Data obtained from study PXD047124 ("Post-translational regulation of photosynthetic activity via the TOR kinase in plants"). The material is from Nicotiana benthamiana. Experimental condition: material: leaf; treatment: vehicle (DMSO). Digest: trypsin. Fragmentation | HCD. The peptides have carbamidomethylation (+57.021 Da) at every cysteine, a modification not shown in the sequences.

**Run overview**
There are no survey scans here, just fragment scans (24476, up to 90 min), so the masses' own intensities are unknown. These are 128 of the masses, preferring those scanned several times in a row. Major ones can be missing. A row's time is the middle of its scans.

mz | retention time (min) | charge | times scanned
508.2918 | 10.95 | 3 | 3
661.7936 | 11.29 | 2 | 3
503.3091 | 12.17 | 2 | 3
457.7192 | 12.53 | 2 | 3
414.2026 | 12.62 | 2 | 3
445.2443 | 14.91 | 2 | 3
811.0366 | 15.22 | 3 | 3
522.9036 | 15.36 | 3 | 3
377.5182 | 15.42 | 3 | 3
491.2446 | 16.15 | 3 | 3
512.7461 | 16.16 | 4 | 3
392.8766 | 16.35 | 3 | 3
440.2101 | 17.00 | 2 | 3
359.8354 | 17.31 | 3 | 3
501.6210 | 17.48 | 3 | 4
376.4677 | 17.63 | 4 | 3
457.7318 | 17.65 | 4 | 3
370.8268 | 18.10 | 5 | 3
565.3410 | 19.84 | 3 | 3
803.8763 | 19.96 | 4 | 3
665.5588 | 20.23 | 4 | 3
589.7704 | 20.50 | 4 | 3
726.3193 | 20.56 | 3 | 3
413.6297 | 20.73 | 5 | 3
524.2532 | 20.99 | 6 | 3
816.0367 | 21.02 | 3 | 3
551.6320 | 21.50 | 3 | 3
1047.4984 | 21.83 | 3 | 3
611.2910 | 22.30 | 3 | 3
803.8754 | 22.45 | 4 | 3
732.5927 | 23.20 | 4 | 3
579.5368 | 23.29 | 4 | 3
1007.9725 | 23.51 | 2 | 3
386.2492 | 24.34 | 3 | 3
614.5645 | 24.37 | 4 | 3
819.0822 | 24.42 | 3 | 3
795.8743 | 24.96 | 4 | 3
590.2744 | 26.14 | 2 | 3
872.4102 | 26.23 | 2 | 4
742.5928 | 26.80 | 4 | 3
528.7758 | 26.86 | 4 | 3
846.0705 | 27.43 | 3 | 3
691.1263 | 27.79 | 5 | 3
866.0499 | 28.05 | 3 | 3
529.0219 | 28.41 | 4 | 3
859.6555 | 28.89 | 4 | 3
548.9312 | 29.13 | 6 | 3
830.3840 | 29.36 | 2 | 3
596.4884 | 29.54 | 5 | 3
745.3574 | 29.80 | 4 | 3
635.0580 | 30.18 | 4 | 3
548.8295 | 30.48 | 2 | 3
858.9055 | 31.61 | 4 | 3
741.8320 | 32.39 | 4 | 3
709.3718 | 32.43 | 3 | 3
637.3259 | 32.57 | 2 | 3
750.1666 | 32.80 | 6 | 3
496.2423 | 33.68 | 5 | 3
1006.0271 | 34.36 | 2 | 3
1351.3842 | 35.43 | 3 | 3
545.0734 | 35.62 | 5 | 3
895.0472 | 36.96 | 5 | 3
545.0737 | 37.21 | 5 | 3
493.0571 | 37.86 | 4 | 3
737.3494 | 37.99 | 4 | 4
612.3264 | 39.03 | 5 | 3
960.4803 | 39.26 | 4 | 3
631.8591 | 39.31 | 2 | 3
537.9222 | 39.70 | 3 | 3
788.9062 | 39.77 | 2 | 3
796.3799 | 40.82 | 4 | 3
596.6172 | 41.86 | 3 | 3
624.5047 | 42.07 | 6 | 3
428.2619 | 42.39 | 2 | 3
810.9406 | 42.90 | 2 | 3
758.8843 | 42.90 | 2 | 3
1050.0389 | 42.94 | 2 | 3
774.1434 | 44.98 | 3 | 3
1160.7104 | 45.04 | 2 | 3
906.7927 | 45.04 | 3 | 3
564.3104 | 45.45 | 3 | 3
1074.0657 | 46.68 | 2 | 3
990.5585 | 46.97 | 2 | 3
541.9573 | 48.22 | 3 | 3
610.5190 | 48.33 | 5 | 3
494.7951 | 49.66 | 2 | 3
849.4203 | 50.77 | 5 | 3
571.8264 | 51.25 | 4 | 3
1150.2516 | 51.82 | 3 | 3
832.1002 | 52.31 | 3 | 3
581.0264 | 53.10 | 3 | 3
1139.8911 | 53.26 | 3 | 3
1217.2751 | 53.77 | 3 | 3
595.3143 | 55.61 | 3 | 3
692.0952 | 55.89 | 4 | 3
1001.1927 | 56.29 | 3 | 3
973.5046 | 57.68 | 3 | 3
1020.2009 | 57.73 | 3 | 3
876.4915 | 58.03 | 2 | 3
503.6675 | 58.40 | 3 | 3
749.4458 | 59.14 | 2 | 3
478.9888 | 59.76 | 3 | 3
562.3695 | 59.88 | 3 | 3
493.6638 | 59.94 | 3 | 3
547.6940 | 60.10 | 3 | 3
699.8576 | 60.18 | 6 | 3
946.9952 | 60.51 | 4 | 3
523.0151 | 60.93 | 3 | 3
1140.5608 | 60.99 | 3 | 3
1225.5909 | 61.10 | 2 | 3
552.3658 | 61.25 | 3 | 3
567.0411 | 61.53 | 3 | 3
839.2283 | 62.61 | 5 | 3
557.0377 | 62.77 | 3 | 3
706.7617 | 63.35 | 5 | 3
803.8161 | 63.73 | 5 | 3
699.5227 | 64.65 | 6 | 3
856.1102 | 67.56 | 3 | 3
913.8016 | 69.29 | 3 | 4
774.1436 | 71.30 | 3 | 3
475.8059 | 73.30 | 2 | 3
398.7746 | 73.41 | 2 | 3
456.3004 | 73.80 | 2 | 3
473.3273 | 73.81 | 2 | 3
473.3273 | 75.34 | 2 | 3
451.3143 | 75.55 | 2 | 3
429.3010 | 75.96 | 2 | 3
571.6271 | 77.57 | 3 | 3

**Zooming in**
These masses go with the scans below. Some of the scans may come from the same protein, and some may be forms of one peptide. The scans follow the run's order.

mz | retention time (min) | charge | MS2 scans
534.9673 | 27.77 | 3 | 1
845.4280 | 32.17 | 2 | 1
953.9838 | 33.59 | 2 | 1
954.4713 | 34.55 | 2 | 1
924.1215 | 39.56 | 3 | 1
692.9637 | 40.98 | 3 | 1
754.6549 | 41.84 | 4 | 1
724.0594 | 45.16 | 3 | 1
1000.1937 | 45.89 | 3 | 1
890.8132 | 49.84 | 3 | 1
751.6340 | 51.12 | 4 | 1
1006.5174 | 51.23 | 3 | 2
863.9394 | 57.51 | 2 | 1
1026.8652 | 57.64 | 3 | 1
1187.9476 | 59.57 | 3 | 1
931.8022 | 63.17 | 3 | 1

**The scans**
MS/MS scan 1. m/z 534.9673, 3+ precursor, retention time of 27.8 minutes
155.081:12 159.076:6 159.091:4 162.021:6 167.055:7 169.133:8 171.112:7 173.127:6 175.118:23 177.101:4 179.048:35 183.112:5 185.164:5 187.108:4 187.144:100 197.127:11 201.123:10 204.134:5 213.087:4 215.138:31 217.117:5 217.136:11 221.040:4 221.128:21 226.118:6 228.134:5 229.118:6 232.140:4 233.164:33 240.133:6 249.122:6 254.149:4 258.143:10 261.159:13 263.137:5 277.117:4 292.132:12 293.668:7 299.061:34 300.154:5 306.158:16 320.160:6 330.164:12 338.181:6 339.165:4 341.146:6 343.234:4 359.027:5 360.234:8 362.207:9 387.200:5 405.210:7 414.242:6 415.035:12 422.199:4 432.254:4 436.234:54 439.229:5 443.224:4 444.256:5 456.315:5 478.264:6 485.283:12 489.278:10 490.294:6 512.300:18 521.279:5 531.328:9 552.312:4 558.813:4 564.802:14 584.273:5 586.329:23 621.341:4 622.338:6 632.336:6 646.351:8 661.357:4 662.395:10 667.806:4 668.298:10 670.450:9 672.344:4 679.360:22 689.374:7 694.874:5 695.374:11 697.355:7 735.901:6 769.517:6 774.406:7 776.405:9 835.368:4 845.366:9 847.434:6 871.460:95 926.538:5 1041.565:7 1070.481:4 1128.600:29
Possible sequences:
1) TIFISGLPQDVKER	99%
Protein: Cell wall integrity protein scw1-like (LOC104218413, A0A1U7VLH3, Nicotiana sylvestris)
Peak assignments:
- y1, 175.118
- y3, 432.254
- y4, 531.328
- y5, 646.351
- y6, 774.406
- y7, 871.460
- y7²⁺, 436.234
- y9, 1041.565
- y10, 1128.600
- y10²⁺, 564.802
- y11²⁺, 621.341
- y12²⁺, 694.874
- b2, 215.138
- b3, 362.207
- y3-H2O, 414.242
- b2-H2O, 197.127
- a2, 187.144
- internal-ISG-H2O, 240.133
- internal-ISG, 258.143
- internal-PQD, 341.146
- internal-FISG, 405.210

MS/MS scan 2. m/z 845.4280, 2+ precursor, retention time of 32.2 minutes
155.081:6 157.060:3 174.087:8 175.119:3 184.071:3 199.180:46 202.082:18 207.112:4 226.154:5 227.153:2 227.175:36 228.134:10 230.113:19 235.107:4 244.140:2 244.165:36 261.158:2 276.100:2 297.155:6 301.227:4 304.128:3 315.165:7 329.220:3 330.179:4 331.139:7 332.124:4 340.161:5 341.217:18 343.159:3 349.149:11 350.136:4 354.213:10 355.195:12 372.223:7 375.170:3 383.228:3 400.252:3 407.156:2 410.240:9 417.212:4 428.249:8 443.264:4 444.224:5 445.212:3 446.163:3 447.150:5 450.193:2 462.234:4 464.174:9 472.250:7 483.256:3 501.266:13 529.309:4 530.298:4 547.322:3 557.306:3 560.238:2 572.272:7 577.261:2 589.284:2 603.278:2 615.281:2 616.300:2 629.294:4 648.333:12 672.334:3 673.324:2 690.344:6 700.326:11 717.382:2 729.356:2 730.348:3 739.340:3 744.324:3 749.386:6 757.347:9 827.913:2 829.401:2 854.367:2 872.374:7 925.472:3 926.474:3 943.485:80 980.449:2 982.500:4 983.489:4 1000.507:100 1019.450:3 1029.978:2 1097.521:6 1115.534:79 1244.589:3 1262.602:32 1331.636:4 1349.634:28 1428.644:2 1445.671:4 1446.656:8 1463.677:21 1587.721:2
Possible sequences:
1) LLNSFDGPPTFEQPK	99%
Protein: Ribulose bisphosphate carboxylase/oxygenase activase 2, chloroplastic (RCA, Q40565, Nicotiana tabacum) (or a close relative)
Peak assignments:
- y2, 244.165
- y3, 372.223
- y4, 501.266
- y5, 648.333
- y6, 749.386
- y8, 943.485
- y8²⁺, 472.250
- y9, 1000.507
- y10, 1115.534
- y11, 1262.602
- y12, 1349.634
- y13, 1463.677
- b2, 227.175
- b3, 341.217
- b4, 428.249
- b6, 690.344
- y2-H2O, 226.154
- y3-H2O, 354.213
- y3-NH3, 355.195
- y4-H2O, 483.256
- y7-NH3, 829.401
- y8-H2O, 925.472
- y9-H2O, 982.500
- y9-NH3, 983.489
- y10-H2O, 1097.521
- y11-H2O, 1244.589
- y13-H2O, 1445.671
- y13-NH3, 1446.656
- b4-H2O, 410.240
- b5-H2O, 557.306
- b6-H2O, 672.334
- b6-NH3, 673.324
- b7-H2O, 729.356
- a2, 199.180
- a4, 400.252
- internal-GP, 155.081
- internal-NS-CO, 174.087
- internal-NS-H2O, 184.071
- internal-NS, 202.082
- internal-SF-CO, 207.112
- internal-LN, 228.134
- internal-SF, 235.107
- internal-LNS-H2O, 297.155
- internal-LNS, 315.165
- internal-NSF-H2O, 331.139
- internal-SFD-H2O, 332.124
- internal-NSF, 349.149
- internal-SFD, 350.136
- internal-SFDG, 407.156
- internal-LNSF, 462.234
- internal-NSFD, 464.174
- internal-PPTFE, 572.272
- internal-PTFEQ, 603.278
- internal-PPTFEQ, 700.326
- y8-H2O isotope, 926.474

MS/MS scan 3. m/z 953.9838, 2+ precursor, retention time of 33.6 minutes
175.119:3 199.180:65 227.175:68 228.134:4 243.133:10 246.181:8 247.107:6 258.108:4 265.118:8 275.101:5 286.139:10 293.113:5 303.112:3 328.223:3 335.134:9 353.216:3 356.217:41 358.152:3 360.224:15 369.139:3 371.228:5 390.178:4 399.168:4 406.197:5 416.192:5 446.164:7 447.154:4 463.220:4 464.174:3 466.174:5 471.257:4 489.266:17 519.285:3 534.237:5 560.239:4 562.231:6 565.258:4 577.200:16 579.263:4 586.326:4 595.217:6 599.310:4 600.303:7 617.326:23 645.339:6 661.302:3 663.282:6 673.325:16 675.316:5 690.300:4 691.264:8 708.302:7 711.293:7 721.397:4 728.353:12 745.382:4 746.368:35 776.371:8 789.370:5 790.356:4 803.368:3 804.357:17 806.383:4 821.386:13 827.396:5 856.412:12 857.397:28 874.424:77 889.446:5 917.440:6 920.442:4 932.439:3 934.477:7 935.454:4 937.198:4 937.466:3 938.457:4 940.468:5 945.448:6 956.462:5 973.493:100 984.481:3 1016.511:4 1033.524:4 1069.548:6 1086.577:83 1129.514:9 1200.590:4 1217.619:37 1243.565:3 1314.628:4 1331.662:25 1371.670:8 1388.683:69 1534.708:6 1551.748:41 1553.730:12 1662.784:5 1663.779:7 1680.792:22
Possible sequences:
1) LLEYGNMLVQEQENVK	99%
Protein: Ribulose bisphosphate carboxylase/oxygenase activase 2, chloroplastic (RCA, Q40565, Nicotiana tabacum) (or a close relative)
Peak assignments:
- y2, 246.181
- y3, 360.224
- y4, 489.266
- y5, 617.326
- y6, 746.368
- y7, 874.424
- y8, 973.493
- y9, 1086.577
- y10, 1217.619
- y11, 1331.662
- y12, 1388.683
- y13, 1551.748
- y13²⁺, 776.371
- y14, 1680.792
- b2, 227.175
- b3, 356.217
- b4, 519.285
- b7, 821.386
- b8, 934.477
- y4-H2O, 471.257
- y5-H2O, 599.310
- y5-NH3, 600.303
- y6-H2O, 728.353
- y7-H2O, 856.412
- y7-NH3, 857.397
- y8-NH3, 956.462
- y9-NH3, 1069.548
- y10-NH3, 1200.590
- y11-NH3, 1314.628
- y13-NH3, 1534.708
- y14-H2O, 1662.784
- b6-NH3, 673.325
- b7-H2O, 803.368
- b7-NH3, 804.357
- b8-NH3, 917.440
- b9-NH3, 1016.511
- a2, 199.180
- a3, 328.223
- internal-VQ, 228.134
- internal-LE, 243.133
- internal-QE, 258.108
- internal-EY-CO, 265.118
- internal-EY-H2O, 275.101
- internal-EY, 293.113
- internal-GNM, 303.112
- internal-YGN, 335.134
- internal-LEY, 406.197
- internal-LEYG, 463.220
- internal-EYGN, 464.174
- internal-YGNM, 466.174
- y14-H2O isotope, 1663.779

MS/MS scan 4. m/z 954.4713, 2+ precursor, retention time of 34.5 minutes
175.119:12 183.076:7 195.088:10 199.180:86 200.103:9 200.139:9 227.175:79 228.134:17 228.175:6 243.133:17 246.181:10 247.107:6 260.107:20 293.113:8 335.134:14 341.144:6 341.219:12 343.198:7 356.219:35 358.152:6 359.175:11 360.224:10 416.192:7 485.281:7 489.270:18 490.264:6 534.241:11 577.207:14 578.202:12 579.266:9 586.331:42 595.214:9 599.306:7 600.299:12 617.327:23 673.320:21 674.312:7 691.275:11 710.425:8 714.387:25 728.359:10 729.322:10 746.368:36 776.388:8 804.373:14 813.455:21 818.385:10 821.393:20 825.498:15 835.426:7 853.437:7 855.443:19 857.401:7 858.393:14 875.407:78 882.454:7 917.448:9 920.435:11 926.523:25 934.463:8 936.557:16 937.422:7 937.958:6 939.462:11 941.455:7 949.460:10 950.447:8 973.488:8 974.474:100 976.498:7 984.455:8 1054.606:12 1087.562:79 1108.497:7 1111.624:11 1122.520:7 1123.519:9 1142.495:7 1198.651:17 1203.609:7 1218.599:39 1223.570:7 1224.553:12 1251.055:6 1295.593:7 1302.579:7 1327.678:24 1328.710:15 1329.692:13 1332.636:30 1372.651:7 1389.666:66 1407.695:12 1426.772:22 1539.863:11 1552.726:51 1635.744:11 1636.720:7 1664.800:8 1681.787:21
Compared with scan 3, the neutral mass is about 0.98 Da heavier. Shared peaks include that scan's b3, b7, b8, y2, y3, y4, y5 and y6. Moved by the same mass: scan 3's y7 to 875.407, y8 to 974.474, y9 to 1087.562, y10 to 1218.599, y11 to 1332.636.
Possible sequences:
1) LLEYGNMLVQ[Deamidated]EQENVK	99%
Protein: Ribulose bisphosphate carboxylase/oxygenase activase 2, chloroplastic (RCA, Q40565, Nicotiana tabacum) (or a close relative)
Peak assignments:
- y2, 246.181
- y3, 360.224
- y4, 489.270
- y5, 617.327
- y6, 746.368
- y7, 875.407
- y8, 974.474
- y9, 1087.562
- y10, 1218.599
- y11, 1332.636
- y12, 1389.666
- y13, 1552.726
- y14, 1681.787
- b2, 227.175
- b3, 356.219
- b7, 821.393
- b8, 934.463
- y3-NH3, 343.198
- y5-H2O, 599.306
- y5-NH3, 600.299
- y6-H2O, 728.359
- y7-H2O, 857.401
- y7-NH3, 858.393
- y12-NH3, 1372.651
- b6-NH3, 673.320
- b7-NH3, 804.373
- b8-NH3, 917.448
- a2, 199.180
- internal-LE, 243.133
- internal-EY, 293.113
- internal-YGN, 335.134
- internal-NML, 359.175

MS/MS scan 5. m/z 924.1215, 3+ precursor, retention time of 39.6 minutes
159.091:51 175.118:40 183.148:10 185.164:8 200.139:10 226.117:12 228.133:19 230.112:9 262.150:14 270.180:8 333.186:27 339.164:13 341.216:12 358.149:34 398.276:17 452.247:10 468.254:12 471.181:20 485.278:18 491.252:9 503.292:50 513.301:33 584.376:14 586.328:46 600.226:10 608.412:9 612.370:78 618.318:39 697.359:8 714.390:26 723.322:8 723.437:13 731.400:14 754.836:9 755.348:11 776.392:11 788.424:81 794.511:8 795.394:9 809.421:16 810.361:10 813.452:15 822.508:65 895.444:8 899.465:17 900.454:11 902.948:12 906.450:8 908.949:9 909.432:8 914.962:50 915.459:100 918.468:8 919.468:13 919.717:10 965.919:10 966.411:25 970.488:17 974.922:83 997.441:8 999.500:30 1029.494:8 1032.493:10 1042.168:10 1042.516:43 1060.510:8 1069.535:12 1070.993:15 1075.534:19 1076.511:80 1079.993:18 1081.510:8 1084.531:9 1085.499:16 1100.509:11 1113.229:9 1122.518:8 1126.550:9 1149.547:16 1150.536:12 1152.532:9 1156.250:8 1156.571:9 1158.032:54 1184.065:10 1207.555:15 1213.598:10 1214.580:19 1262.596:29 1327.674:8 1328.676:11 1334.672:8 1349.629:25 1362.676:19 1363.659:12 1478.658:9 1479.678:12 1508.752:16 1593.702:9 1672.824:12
Possible sequences:
1) VDKGLVPLPGSNDESWCQGLDGLASR	99%
Protein: Fructose-bisphosphate aldolase (LOC104224289, A0A1U7WAF3, Nicotiana sylvestris)
Peak assignments:
- y1, 175.118
- y2, 262.150
- y3, 333.186
- y5, 503.292
- y6, 618.318
- y7, 731.400
- y8, 788.424
- y10, 1076.511
- y11, 1262.596
- y12, 1349.629
- y13, 1478.658
- y14, 1593.702
- y18²⁺, 974.922
- y20²⁺, 1079.993
- y23²⁺, 1214.580
- b5, 513.301
- b6, 612.370
- b8, 822.508
- b15, 1508.752
- y5-H2O, 485.278
- y18-H2O²⁺, 965.919
- y18-NH3²⁺, 966.411
- y20-H2O²⁺, 1070.993
- a6, 584.376
- a8, 794.511
- internal-GLV, 270.180
- internal-KGLV, 398.276
- internal-PLPGS, 452.247
- internal-PGSND, 471.181
- internal-PGSNDE, 600.226
- imm. W, 159.091

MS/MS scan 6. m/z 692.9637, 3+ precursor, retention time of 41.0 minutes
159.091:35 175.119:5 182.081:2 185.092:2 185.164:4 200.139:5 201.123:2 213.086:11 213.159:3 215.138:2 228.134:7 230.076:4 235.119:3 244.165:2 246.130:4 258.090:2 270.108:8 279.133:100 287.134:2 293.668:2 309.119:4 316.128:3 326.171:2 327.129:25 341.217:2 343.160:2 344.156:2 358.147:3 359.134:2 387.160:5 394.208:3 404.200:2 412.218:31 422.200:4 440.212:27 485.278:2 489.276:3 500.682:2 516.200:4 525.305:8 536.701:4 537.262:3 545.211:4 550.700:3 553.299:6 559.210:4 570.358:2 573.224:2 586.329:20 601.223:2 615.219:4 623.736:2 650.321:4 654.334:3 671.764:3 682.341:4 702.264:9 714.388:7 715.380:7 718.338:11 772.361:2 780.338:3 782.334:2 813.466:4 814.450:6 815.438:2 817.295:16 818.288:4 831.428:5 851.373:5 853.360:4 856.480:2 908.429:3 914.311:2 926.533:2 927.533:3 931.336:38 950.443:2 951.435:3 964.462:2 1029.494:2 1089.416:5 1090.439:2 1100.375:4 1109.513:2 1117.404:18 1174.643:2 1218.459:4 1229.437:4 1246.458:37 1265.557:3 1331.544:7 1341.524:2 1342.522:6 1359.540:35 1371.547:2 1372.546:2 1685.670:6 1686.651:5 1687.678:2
Possible sequences:
1) RDDEGEDNWELPDGGLPY	99%
Protein: Uncharacterized protein LOC104226503 (LOC104226503, A0A1U7WDT7, Nicotiana sylvestris)
Peak assignments:
- y1, 182.081
- y2, 279.133
- y7, 718.338
- y8, 831.428
- b3, 387.160
- b4, 516.200
- b5, 573.224
- b6, 702.264
- b7, 817.295
- b8, 931.336
- b9, 1117.404
- b9²⁺, 559.210
- b10, 1246.458
- b10²⁺, 623.736
- b11, 1359.540
- b15, 1685.670
- b8-NH3, 914.311
- b9-NH3²⁺, 550.700
- b10-NH3, 1229.437
- b10-NH3²⁺, 615.219
- b11-H2O, 1341.524
- b11-NH3, 1342.522
- b11-NH3²⁺, 671.764
- a9, 1089.416
- a10, 1218.459
- a11, 1331.544
- internal-PD-CO, 185.092
- internal-PD, 213.086
- internal-GGL, 228.134
- internal-DN, 230.076
- internal-PDG, 270.108
- internal-WE, 316.128
- internal-LPD, 326.171
- internal-PDGG, 327.129
- internal-DGGL, 343.160
- internal-PDGGL, 440.212
- internal-PDGGLP, 537.262
- imm. W, 159.091

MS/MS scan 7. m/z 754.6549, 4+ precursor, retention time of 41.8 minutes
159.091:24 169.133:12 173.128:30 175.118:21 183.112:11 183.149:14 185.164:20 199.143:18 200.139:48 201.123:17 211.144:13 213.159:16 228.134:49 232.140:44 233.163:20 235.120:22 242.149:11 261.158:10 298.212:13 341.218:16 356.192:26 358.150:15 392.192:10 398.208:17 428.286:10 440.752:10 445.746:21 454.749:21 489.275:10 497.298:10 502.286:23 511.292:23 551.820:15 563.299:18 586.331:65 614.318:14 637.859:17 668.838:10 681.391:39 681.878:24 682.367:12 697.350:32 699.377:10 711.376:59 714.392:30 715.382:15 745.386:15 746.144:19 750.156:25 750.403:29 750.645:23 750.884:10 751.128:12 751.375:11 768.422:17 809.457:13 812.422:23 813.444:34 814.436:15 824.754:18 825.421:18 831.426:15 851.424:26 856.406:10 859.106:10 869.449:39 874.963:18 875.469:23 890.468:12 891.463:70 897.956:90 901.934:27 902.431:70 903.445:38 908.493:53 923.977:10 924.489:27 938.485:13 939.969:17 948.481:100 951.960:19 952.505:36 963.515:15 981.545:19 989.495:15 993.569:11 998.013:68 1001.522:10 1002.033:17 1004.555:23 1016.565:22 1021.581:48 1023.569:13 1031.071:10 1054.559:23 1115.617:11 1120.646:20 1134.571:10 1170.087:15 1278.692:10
Possible sequences:
1) QENARVPIIVTGNDFSTLYAPLIRDGR	90%
Protein: Ribulose bisphosphate carboxylase/oxygenase activase 2, chloroplastic (RCA, Q40565, Nicotiana tabacum) (or a close relative)
Peak assignments:
- y1, 175.118
- y2, 232.140
- y11²⁺, 637.859
- y14²⁺, 812.422
- y15²⁺, 869.449
- y16²⁺, 897.956
- y17²⁺, 948.481
- y18²⁺, 998.013
- y19²⁺, 1054.559
- b7²⁺, 398.208
- b8, 908.493
- b8²⁺, 454.749
- b9, 1021.581
- b9²⁺, 511.292
- b10, 1120.646
- y7-NH3, 809.457
- y8-NH3²⁺, 440.752
- y17-NH3²⁺, 939.969
- y18-NH3²⁺, 989.495
- b8-NH3, 891.463
- b8-H2O²⁺, 445.746
- b9-NH3, 1004.555
- b9-H2O²⁺, 502.286
- b10-H2O²⁺, 551.820
- b14-H2O²⁺, 745.386
- precursor-H2O⁴⁺, 750.156
- precursor-NH3⁴⁺, 750.403
- internal-VT-CO, 173.128
- internal-VT-H2O, 183.112
- internal-PI-CO, 183.149
- internal-IV-CO, 185.164
- internal-VT, 201.123
- internal-PI, 211.144
- internal-IV, 213.159

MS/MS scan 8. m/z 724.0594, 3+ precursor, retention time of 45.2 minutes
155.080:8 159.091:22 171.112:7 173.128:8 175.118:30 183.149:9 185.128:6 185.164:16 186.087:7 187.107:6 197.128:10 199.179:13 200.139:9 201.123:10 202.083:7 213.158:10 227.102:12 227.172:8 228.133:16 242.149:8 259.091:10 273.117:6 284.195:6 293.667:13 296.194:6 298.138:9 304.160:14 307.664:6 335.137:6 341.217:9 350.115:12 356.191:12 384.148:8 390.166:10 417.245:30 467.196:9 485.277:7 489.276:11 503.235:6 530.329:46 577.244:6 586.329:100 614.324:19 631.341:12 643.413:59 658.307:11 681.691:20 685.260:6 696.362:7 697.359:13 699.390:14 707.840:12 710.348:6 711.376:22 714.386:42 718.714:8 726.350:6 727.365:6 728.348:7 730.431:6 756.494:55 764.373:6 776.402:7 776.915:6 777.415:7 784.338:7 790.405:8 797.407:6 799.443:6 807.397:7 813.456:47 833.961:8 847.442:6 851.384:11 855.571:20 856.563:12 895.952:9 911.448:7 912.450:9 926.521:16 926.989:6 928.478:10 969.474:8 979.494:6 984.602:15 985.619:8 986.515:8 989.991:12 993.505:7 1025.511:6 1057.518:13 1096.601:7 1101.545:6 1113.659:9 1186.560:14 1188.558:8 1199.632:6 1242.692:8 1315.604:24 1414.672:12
Possible sequences:
1) KLPEYPAEEEEVLLLLER	99%
Protein: DEAD-box ATP-dependent RNA helicase 10 (LOC104224514, A0A1U7W373, Nicotiana sylvestris)
Peak assignments:
- y1, 175.118
- y2, 304.160
- y3, 417.245
- y4, 530.329
- y5, 643.413
- y6, 756.494
- y7, 855.571
- y8, 984.602
- y9, 1113.659
- y10, 1242.692
- b5, 631.341
- b7, 799.443
- b8, 928.478
- b9, 1057.518
- b10, 1186.560
- b11, 1315.604
- b11²⁺, 658.307
- b12, 1414.672
- b12²⁺, 707.840
- b13²⁺, 764.373
- b5-NH3, 614.324
- b5-NH3²⁺, 307.664
- b6-NH3, 711.376
- b6-NH3²⁺, 356.191
- b8-NH3, 911.448
- internal-PAE, 298.138
- internal-PEY, 390.166

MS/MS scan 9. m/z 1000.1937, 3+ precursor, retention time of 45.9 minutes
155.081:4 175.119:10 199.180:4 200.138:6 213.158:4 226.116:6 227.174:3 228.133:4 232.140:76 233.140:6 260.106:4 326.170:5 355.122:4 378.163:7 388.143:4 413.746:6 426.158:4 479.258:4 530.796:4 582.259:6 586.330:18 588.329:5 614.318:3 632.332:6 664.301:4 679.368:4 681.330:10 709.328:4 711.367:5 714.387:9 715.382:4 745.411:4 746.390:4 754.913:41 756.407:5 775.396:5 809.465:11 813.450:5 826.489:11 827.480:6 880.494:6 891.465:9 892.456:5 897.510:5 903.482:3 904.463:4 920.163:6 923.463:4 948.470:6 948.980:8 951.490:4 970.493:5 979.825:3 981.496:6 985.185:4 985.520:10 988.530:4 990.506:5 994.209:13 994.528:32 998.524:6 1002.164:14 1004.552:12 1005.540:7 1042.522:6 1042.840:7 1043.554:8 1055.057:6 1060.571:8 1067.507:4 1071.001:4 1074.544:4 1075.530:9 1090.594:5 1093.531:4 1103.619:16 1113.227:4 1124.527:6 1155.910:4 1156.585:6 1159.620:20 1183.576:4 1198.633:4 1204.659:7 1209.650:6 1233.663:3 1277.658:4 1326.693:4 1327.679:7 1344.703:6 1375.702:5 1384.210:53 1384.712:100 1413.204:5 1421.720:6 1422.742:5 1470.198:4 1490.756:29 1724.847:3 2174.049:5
Against scan 7, the neutral mass is about 17.03 Da lighter. Recurring here: that scan's y1, y2 and y17²⁺. Shifted by that mass: scan 7's b8 to 891.465, b9 to 1004.552, b10 to 1103.619.
Possible sequences:
1) [Gln->pyro-Glu]-QENARVPIIVTGNDFSTLYAPLIRDGR	99%
Protein: Ribulose bisphosphate carboxylase/oxygenase activase 2, chloroplastic (RCA, Q40565, Nicotiana tabacum) (or a close relative)
Peak assignments:
- y1, 175.119
- y2, 232.140
- y7, 826.489
- y7²⁺, 413.746
- y8, 897.510
- y9, 1060.571
- y9²⁺, 530.796
- y13²⁺, 754.913
- y17²⁺, 948.470
- y21²⁺, 1159.620
- y25³⁺, 920.163
- b3, 355.122
- b4, 426.158
- b5, 582.259
- b6, 681.330
- b8, 891.465
- b9, 1004.552
- b10, 1103.619
- b11, 1204.659
- b14, 1490.756
- b16, 1724.847
- b24²⁺, 1326.693
- b25²⁺, 1384.210
- y7-NH3, 809.465
- y8-NH3, 880.494
- y9-NH3, 1043.554
- y12-NH3, 1344.703
- y13-NH3²⁺, 746.390
- b6-NH3, 664.301
- b13-H2O²⁺, 679.368
- b17-H2O²⁺, 904.463
- b19-H2O²⁺, 1042.522
- b22-NH3²⁺, 1183.576
- b25-NH3²⁺, 1375.702
- precursor-H2O³⁺, 994.209
- precursor-NH3³⁺, 994.528
- internal-II-CO, 199.180
- internal-IV, 213.158
- internal-II, 227.174
- internal-TGND, 388.143
- y17²⁺ isotope, 948.980
- b25²⁺ isotope, 1384.712

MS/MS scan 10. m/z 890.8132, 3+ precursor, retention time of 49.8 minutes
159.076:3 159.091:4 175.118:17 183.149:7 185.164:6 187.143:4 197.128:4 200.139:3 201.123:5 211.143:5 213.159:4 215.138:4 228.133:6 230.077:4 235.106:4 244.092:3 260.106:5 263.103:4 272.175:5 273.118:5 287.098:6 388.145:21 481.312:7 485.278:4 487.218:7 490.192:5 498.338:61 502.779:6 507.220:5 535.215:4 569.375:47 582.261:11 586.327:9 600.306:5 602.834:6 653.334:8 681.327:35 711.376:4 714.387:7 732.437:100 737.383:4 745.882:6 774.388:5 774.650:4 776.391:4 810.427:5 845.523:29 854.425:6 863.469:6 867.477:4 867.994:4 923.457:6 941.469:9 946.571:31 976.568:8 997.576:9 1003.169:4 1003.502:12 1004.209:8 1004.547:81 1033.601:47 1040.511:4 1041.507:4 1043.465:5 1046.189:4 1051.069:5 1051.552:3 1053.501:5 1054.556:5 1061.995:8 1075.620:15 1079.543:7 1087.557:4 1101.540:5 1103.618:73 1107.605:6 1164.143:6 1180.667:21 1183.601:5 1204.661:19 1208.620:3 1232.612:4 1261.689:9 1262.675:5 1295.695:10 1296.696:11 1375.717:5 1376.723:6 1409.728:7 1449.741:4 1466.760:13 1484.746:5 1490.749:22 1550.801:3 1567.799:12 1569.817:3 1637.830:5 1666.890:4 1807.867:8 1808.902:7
Compared with scan 9, this peptide measures about 328.14 Da lighter. Shared peaks include scan 9's b5, b6, b9, b10, b11, b14 and y1. Moved by the same mass: that scan's y7 to 498.338 (y4 here), y8 to 569.375 (y5 here), y9 to 732.437 (y6 here).
Possible sequences:
1) [Gln->pyro-Glu]-QENARVPIIVTGNDFSTLYAPLIR	99%
Protein: Ribulose bisphosphate carboxylase/oxygenase activase 2, chloroplastic (RCA, Q40565, Nicotiana tabacum) (or a close relative)
Peak assignments:
- y1, 175.118
- y4, 498.338
- y5, 569.375
- y6, 732.437
- y7, 845.523
- y8, 946.571
- y9, 1033.601
- y10, 1180.667
- y11, 1295.695
- y12, 1409.728
- y13, 1466.760
- y14, 1567.799
- y15, 1666.890
- b5, 582.261
- b6, 681.327
- b9, 1004.547
- b9²⁺, 502.779
- b10, 1103.618
- b11, 1204.661
- b11²⁺, 602.834
- b12, 1261.689
- b13, 1375.717
- b14, 1490.749
- b14²⁺, 745.882
- b15, 1637.830
- y4-NH3, 481.312
- y13-NH3, 1449.741
- y14-NH3, 1550.801
- b16-NH3²⁺, 854.425
- b17-H2O, 1807.867
- b22-NH3²⁺, 1183.601
- a6, 653.334
- a10, 1075.620
- internal-TG, 159.076
- internal-PI-CO, 183.149
- internal-IV-CO, 185.164
- internal-TL-CO, 187.143
- internal-VP, 197.128
- internal-VT, 201.123
- internal-PI, 211.143
- internal-IV, 213.159
- internal-TL, 215.138
- internal-ND, 230.077
- internal-FS, 235.106
- internal-EN, 244.092
- internal-DF, 263.103
- internal-TGN, 273.118
- internal-GND, 287.098
- internal-TGND, 388.145
- y11 isotope, 1296.696
- b13 isotope, 1376.723

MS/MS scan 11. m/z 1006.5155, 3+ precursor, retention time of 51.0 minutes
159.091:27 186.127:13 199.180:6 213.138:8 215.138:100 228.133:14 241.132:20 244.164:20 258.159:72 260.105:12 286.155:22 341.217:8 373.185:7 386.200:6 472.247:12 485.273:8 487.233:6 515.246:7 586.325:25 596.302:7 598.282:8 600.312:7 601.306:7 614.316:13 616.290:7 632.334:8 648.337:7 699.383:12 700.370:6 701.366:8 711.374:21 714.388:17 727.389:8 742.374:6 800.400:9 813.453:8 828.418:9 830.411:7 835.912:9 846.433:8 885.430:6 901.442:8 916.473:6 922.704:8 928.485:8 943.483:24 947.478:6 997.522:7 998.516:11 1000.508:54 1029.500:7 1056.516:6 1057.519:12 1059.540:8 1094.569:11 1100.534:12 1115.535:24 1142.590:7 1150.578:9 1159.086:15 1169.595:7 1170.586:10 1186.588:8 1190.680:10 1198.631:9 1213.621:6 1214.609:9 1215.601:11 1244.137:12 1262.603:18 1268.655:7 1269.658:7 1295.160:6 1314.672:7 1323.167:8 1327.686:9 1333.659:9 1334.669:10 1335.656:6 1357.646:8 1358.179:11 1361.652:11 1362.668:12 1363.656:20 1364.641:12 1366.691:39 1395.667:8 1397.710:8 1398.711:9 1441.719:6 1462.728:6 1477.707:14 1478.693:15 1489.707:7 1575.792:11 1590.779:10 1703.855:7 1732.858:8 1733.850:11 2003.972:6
Possible sequences: unassigned

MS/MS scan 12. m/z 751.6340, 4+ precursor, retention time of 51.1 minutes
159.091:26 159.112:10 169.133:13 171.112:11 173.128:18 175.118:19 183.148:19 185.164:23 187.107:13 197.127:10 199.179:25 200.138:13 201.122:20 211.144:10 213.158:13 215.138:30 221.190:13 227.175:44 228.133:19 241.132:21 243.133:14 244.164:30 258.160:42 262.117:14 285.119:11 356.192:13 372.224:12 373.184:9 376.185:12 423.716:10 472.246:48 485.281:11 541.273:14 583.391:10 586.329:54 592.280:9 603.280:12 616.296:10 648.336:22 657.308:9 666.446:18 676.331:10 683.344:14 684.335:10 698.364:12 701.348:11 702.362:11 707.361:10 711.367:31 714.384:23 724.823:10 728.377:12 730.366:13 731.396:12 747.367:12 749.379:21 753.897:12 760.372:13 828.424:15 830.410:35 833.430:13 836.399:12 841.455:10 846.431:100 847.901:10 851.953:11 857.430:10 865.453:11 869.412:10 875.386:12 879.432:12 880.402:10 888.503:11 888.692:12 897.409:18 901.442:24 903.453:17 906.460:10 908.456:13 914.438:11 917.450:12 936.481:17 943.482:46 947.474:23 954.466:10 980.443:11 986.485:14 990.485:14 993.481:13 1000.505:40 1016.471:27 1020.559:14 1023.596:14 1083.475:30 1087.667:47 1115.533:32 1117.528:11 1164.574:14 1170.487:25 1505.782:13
Against scan 2, this peptide measures about 1313.67 Da heavier. Recurring here: scan 2's y2, y3, y5, y6, y8, y8²⁺, y9 and y10.
Possible sequences:
1) WVSGTGIEAIGDKLLNSFDGPPTFEQPK	90%
Protein: Ribulose bisphosphate carboxylase/oxygenase activase 2, chloroplastic (RCA, Q40565, Nicotiana tabacum)
Peak assignments:
- y2, 244.164
- y3, 372.224
- y5, 648.336
- y6, 749.379
- y7, 846.431
- y7²⁺, 423.716
- y8, 943.482
- y8²⁺, 472.246
- y9, 1000.505
- y10, 1115.533
- b3, 373.184
- b7, 701.348
- b8, 830.410
- b9, 901.442
- b14²⁺, 714.384
- y7-H2O, 828.424
- y18-H2O²⁺, 986.485
- b7-H2O, 683.344
- b18-NH3²⁺, 936.481
- a2, 258.160
- precursor-NH3⁴⁺, 747.367
- imm. W, 159.091

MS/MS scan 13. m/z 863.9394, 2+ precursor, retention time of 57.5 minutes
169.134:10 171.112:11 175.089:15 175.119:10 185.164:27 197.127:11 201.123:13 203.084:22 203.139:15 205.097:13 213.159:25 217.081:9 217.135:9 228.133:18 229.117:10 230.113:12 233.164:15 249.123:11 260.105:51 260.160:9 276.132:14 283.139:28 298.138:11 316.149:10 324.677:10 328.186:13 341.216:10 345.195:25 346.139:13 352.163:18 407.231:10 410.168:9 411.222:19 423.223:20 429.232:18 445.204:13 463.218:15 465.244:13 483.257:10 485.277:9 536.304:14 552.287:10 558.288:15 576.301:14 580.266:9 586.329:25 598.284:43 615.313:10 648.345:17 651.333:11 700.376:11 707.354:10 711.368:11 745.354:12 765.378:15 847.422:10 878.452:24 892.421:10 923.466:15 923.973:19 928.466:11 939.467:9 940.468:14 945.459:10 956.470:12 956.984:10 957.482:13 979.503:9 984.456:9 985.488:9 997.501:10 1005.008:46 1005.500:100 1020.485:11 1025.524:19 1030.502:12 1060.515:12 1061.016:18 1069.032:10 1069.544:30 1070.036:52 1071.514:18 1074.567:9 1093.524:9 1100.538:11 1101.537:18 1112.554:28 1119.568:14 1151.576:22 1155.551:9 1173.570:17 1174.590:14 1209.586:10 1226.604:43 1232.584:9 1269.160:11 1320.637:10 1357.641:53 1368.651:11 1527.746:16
Possible sequences:
1) IVDTFPGQSIDFFGAL	99%
Protein: Ribulose bisphosphate carboxylase/oxygenase activase 2, chloroplastic (RCA, Q40565, Nicotiana tabacum)
Peak assignments:
- y2, 203.139
- y3, 260.160
- y4, 407.231
- y9, 997.501
- y11, 1151.576
- b2, 213.159
- b3, 328.186
- b4, 429.232
- b5, 576.301
- b9, 945.459
- b11, 1173.570
- b12, 1320.637
- y9-H2O, 979.503
- b4-H2O, 411.222
- b5-H2O, 558.288
- b11-H2O, 1155.551
- a2, 185.164

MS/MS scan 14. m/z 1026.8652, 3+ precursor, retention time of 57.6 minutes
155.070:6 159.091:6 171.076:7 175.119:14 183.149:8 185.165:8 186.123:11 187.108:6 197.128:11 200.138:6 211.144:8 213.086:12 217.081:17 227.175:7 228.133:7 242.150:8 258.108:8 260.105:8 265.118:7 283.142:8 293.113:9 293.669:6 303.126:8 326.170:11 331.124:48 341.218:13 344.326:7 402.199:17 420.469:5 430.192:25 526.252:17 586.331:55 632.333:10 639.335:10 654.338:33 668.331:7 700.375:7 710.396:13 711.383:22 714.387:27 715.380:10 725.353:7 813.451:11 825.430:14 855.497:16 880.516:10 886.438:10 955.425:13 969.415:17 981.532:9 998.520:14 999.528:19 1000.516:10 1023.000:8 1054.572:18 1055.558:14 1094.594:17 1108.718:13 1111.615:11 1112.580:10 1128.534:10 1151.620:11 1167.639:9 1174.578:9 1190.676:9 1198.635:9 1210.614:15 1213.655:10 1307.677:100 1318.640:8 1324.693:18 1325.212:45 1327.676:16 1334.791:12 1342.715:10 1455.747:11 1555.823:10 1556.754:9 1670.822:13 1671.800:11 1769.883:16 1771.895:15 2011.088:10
Possible sequences:
1) TDNVPEEAVIKIVDTFPGQSIDFFGALR	90%
Protein: Ribulose bisphosphate carboxylase/oxygenase activase 2, chloroplastic (RCA, Q40565, Nicotiana tabacum)
Peak assignments:
- y1, 175.119
- y6, 710.396
- y7, 825.430
- y11, 1210.614
- y12, 1307.677
- y12²⁺, 654.338
- y15, 1670.822
- y16, 1769.883
- y18, 2011.088
- y24²⁺, 1325.212
- b2, 217.081
- b3, 331.124
- b4, 430.192
- b9, 955.425
- b16, 1771.895
- a3, 303.126
- a4, 402.199
- internal-GAL, 242.150
- internal-PGQ, 283.142
- internal-VPE, 326.170
- internal-PEEAV, 526.252
- internal-PEEAVI, 639.335

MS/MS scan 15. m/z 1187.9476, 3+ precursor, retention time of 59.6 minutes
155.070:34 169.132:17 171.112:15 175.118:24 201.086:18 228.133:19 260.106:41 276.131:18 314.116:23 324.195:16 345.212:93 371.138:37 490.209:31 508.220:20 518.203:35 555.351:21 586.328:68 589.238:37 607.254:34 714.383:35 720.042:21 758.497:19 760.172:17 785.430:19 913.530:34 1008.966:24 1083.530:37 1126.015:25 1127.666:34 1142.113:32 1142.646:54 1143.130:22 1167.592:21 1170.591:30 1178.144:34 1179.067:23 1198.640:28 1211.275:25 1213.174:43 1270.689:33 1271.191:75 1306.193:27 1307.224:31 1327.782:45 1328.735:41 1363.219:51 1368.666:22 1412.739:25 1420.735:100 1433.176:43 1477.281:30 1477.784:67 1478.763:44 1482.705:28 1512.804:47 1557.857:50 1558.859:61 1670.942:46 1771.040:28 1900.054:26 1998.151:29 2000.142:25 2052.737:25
Possible sequences:
1) EAMGFALDNADAAGEVVEVLTESLTLKETPIPTK with an M+2 precursor	99%
Protein: U2 snRNP-associated SURP motif-containing protein-like isoform X1 (LOC104237734, A0A1U7XUS8, Nicotiana sylvestris)
Peak assignments:
- y3, 345.212
- y5, 555.351
- y7, 785.430
- y8, 913.530
- y10, 1127.666
- y12, 1327.782
- y14, 1557.857
- y15, 1670.942
- y18, 1998.151
- y23²⁺, 1213.174
- y24²⁺, 1270.689
- y25²⁺, 1306.193
- y26²⁺, 1363.219
- y27²⁺, 1420.735
- y28²⁺, 1477.281
- y29²⁺, 1512.804
- b2, 201.086
- b6, 607.254
- b3-H2O, 314.116
- b4-H2O, 371.138
- b5-H2O, 518.203
- b6-H2O, 589.238
- internal-AMG, 260.106
- y24²⁺ isotope, 1271.191
- y28²⁺ isotope, 1477.784
- y14 isotope, 1558.859

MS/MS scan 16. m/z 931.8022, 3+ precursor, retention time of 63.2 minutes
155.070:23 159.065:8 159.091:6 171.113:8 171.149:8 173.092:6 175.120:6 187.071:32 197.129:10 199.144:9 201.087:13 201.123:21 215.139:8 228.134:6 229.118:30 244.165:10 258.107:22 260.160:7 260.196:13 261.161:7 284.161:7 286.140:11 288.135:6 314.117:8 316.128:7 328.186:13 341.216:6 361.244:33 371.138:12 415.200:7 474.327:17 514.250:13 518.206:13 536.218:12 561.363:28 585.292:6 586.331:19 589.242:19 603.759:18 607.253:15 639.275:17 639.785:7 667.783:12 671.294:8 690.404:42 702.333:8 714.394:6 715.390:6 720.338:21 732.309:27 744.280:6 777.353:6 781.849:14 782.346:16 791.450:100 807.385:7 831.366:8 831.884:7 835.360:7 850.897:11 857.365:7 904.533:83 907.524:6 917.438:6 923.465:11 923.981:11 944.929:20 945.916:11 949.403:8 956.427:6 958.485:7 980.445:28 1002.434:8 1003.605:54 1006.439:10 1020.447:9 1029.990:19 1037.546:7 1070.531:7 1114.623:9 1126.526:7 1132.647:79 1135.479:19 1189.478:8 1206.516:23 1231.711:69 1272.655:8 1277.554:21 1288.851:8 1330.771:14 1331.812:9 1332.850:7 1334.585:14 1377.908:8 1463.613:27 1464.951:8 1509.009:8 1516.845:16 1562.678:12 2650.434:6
Possible sequences:
1) EAMGFALDNADAAGEVVEVLTESLTLK	99%
Protein: U2 snRNP-associated SURP motif-containing protein-like isoform X1 (LOC104237734, A0A1U7XUS8, Nicotiana sylvestris)
Peak assignments:
- y2, 260.196
- y3, 361.244
- y4, 474.327
- y5, 561.363
- y6, 690.404
- y7, 791.450
- y8, 904.533
- y9, 1003.605
- y10, 1132.647
- y11, 1231.711
- y12, 1330.771
- y14, 1516.845
- b2, 201.087
- b5, 536.218
- b6, 607.253
- b7, 720.338
- b8, 835.360
- b9, 949.403
- b10, 1020.447
- b11, 1135.479
- b12, 1206.516
- b13, 1277.554
- b14, 1334.585
- b15, 1463.613
- b16, 1562.678
- y10-H2O, 1114.623
- b3-H2O, 314.117
- b4-H2O, 371.138
- b5-H2O, 518.206
- b6-H2O, 589.242
- b7-H2O, 702.333
- b10-H2O, 1002.434
- b12-NH3, 1189.478
- a2, 173.092
- internal-VV-CO, 171.149
- internal-AD, 187.071
- internal-LT-H2O, 197.129
- internal-VV, 199.144
- internal-SL, 201.123
- internal-LT, 215.139
- internal-LD, 229.118
- internal-ADA, 258.107
- internal-GEV, 286.140
- internal-EVV, 328.186

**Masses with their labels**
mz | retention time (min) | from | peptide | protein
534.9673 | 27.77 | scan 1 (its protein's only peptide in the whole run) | TIFISGLPQDVKER | Cell wall integrity protein scw1-like (A0A1U7VLH3) (rests on one peptide)
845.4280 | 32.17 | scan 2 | LLNSFDGPPTFEQPK | RCA (or a close relative)
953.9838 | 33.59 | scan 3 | LLEYGNMLVQEQENVK | RCA (or a close relative)
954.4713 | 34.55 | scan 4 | LLEYGNMLVQ[Deamidated]EQENVK | RCA (or a close relative)
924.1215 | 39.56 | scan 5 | VDKGLVPLPGSNDESWCQGLDGLASR | Fructose-bisphosphate aldolase (A0A1U7WAF3)
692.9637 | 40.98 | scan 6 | RDDEGEDNWELPDGGLPY | Uncharacterized protein LOC104226503 (A0A1U7WDT7)
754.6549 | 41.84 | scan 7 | QENARVPIIVTGNDFSTLYAPLIRDGR | RCA (or a close relative)
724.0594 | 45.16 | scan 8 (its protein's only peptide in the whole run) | KLPEYPAEEEEVLLLLER | DEAD-box ATP-dependent RNA helicase 10 (A0A1U7W373) (rests on one peptide)
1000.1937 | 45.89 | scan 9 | [Gln->pyro-Glu]-QENARVPIIVTGNDFSTLYAPLIRDGR | RCA (or a close relative)
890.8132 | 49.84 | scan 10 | [Gln->pyro-Glu]-QENARVPIIVTGNDFSTLYAPLIR | RCA (or a close relative)
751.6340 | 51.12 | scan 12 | WVSGTGIEAIGDKLLNSFDGPPTFEQPK | RCA
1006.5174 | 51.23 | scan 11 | unassigned | -
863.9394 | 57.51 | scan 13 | IVDTFPGQSIDFFGAL | RCA
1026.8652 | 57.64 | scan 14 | TDNVPEEAVIKIVDTFPGQSIDFFGALR | RCA
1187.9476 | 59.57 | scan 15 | EAMGFALDNADAAGEVVEVLTESLTLKETPIPTK with an M+2 precursor | U2 snRNP-associated SURP motif-containing protein-like isoform X1 (A0A1U7XUS8)
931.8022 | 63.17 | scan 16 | EAMGFALDNADAAGEVVEVLTESLTLK | U2 snRNP-associated SURP motif-containing protein-like isoform X1 (A0A1U7XUS8)

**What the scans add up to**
- Scans 2, 3, 4, 7, 9, 10, 12, 13 and 14: 7 peptides of Ribulose bisphosphate carboxylase/oxygenase activase 2, chloroplastic (RCA, Q40565, Nicotiana tabacum). These scans cover residues 277-303, 326-353, 364-391 and 397-412 of its 439 residues. 4 of the peptides could also come from a close relative.
- Scans 15 and 16: 2 peptides of U2 snRNP-associated SURP motif-containing protein-like isoform X1 (LOC104237734, A0A1U7XUS8, Nicotiana sylvestris). These scans cover residues 461-494 of its 947 residues.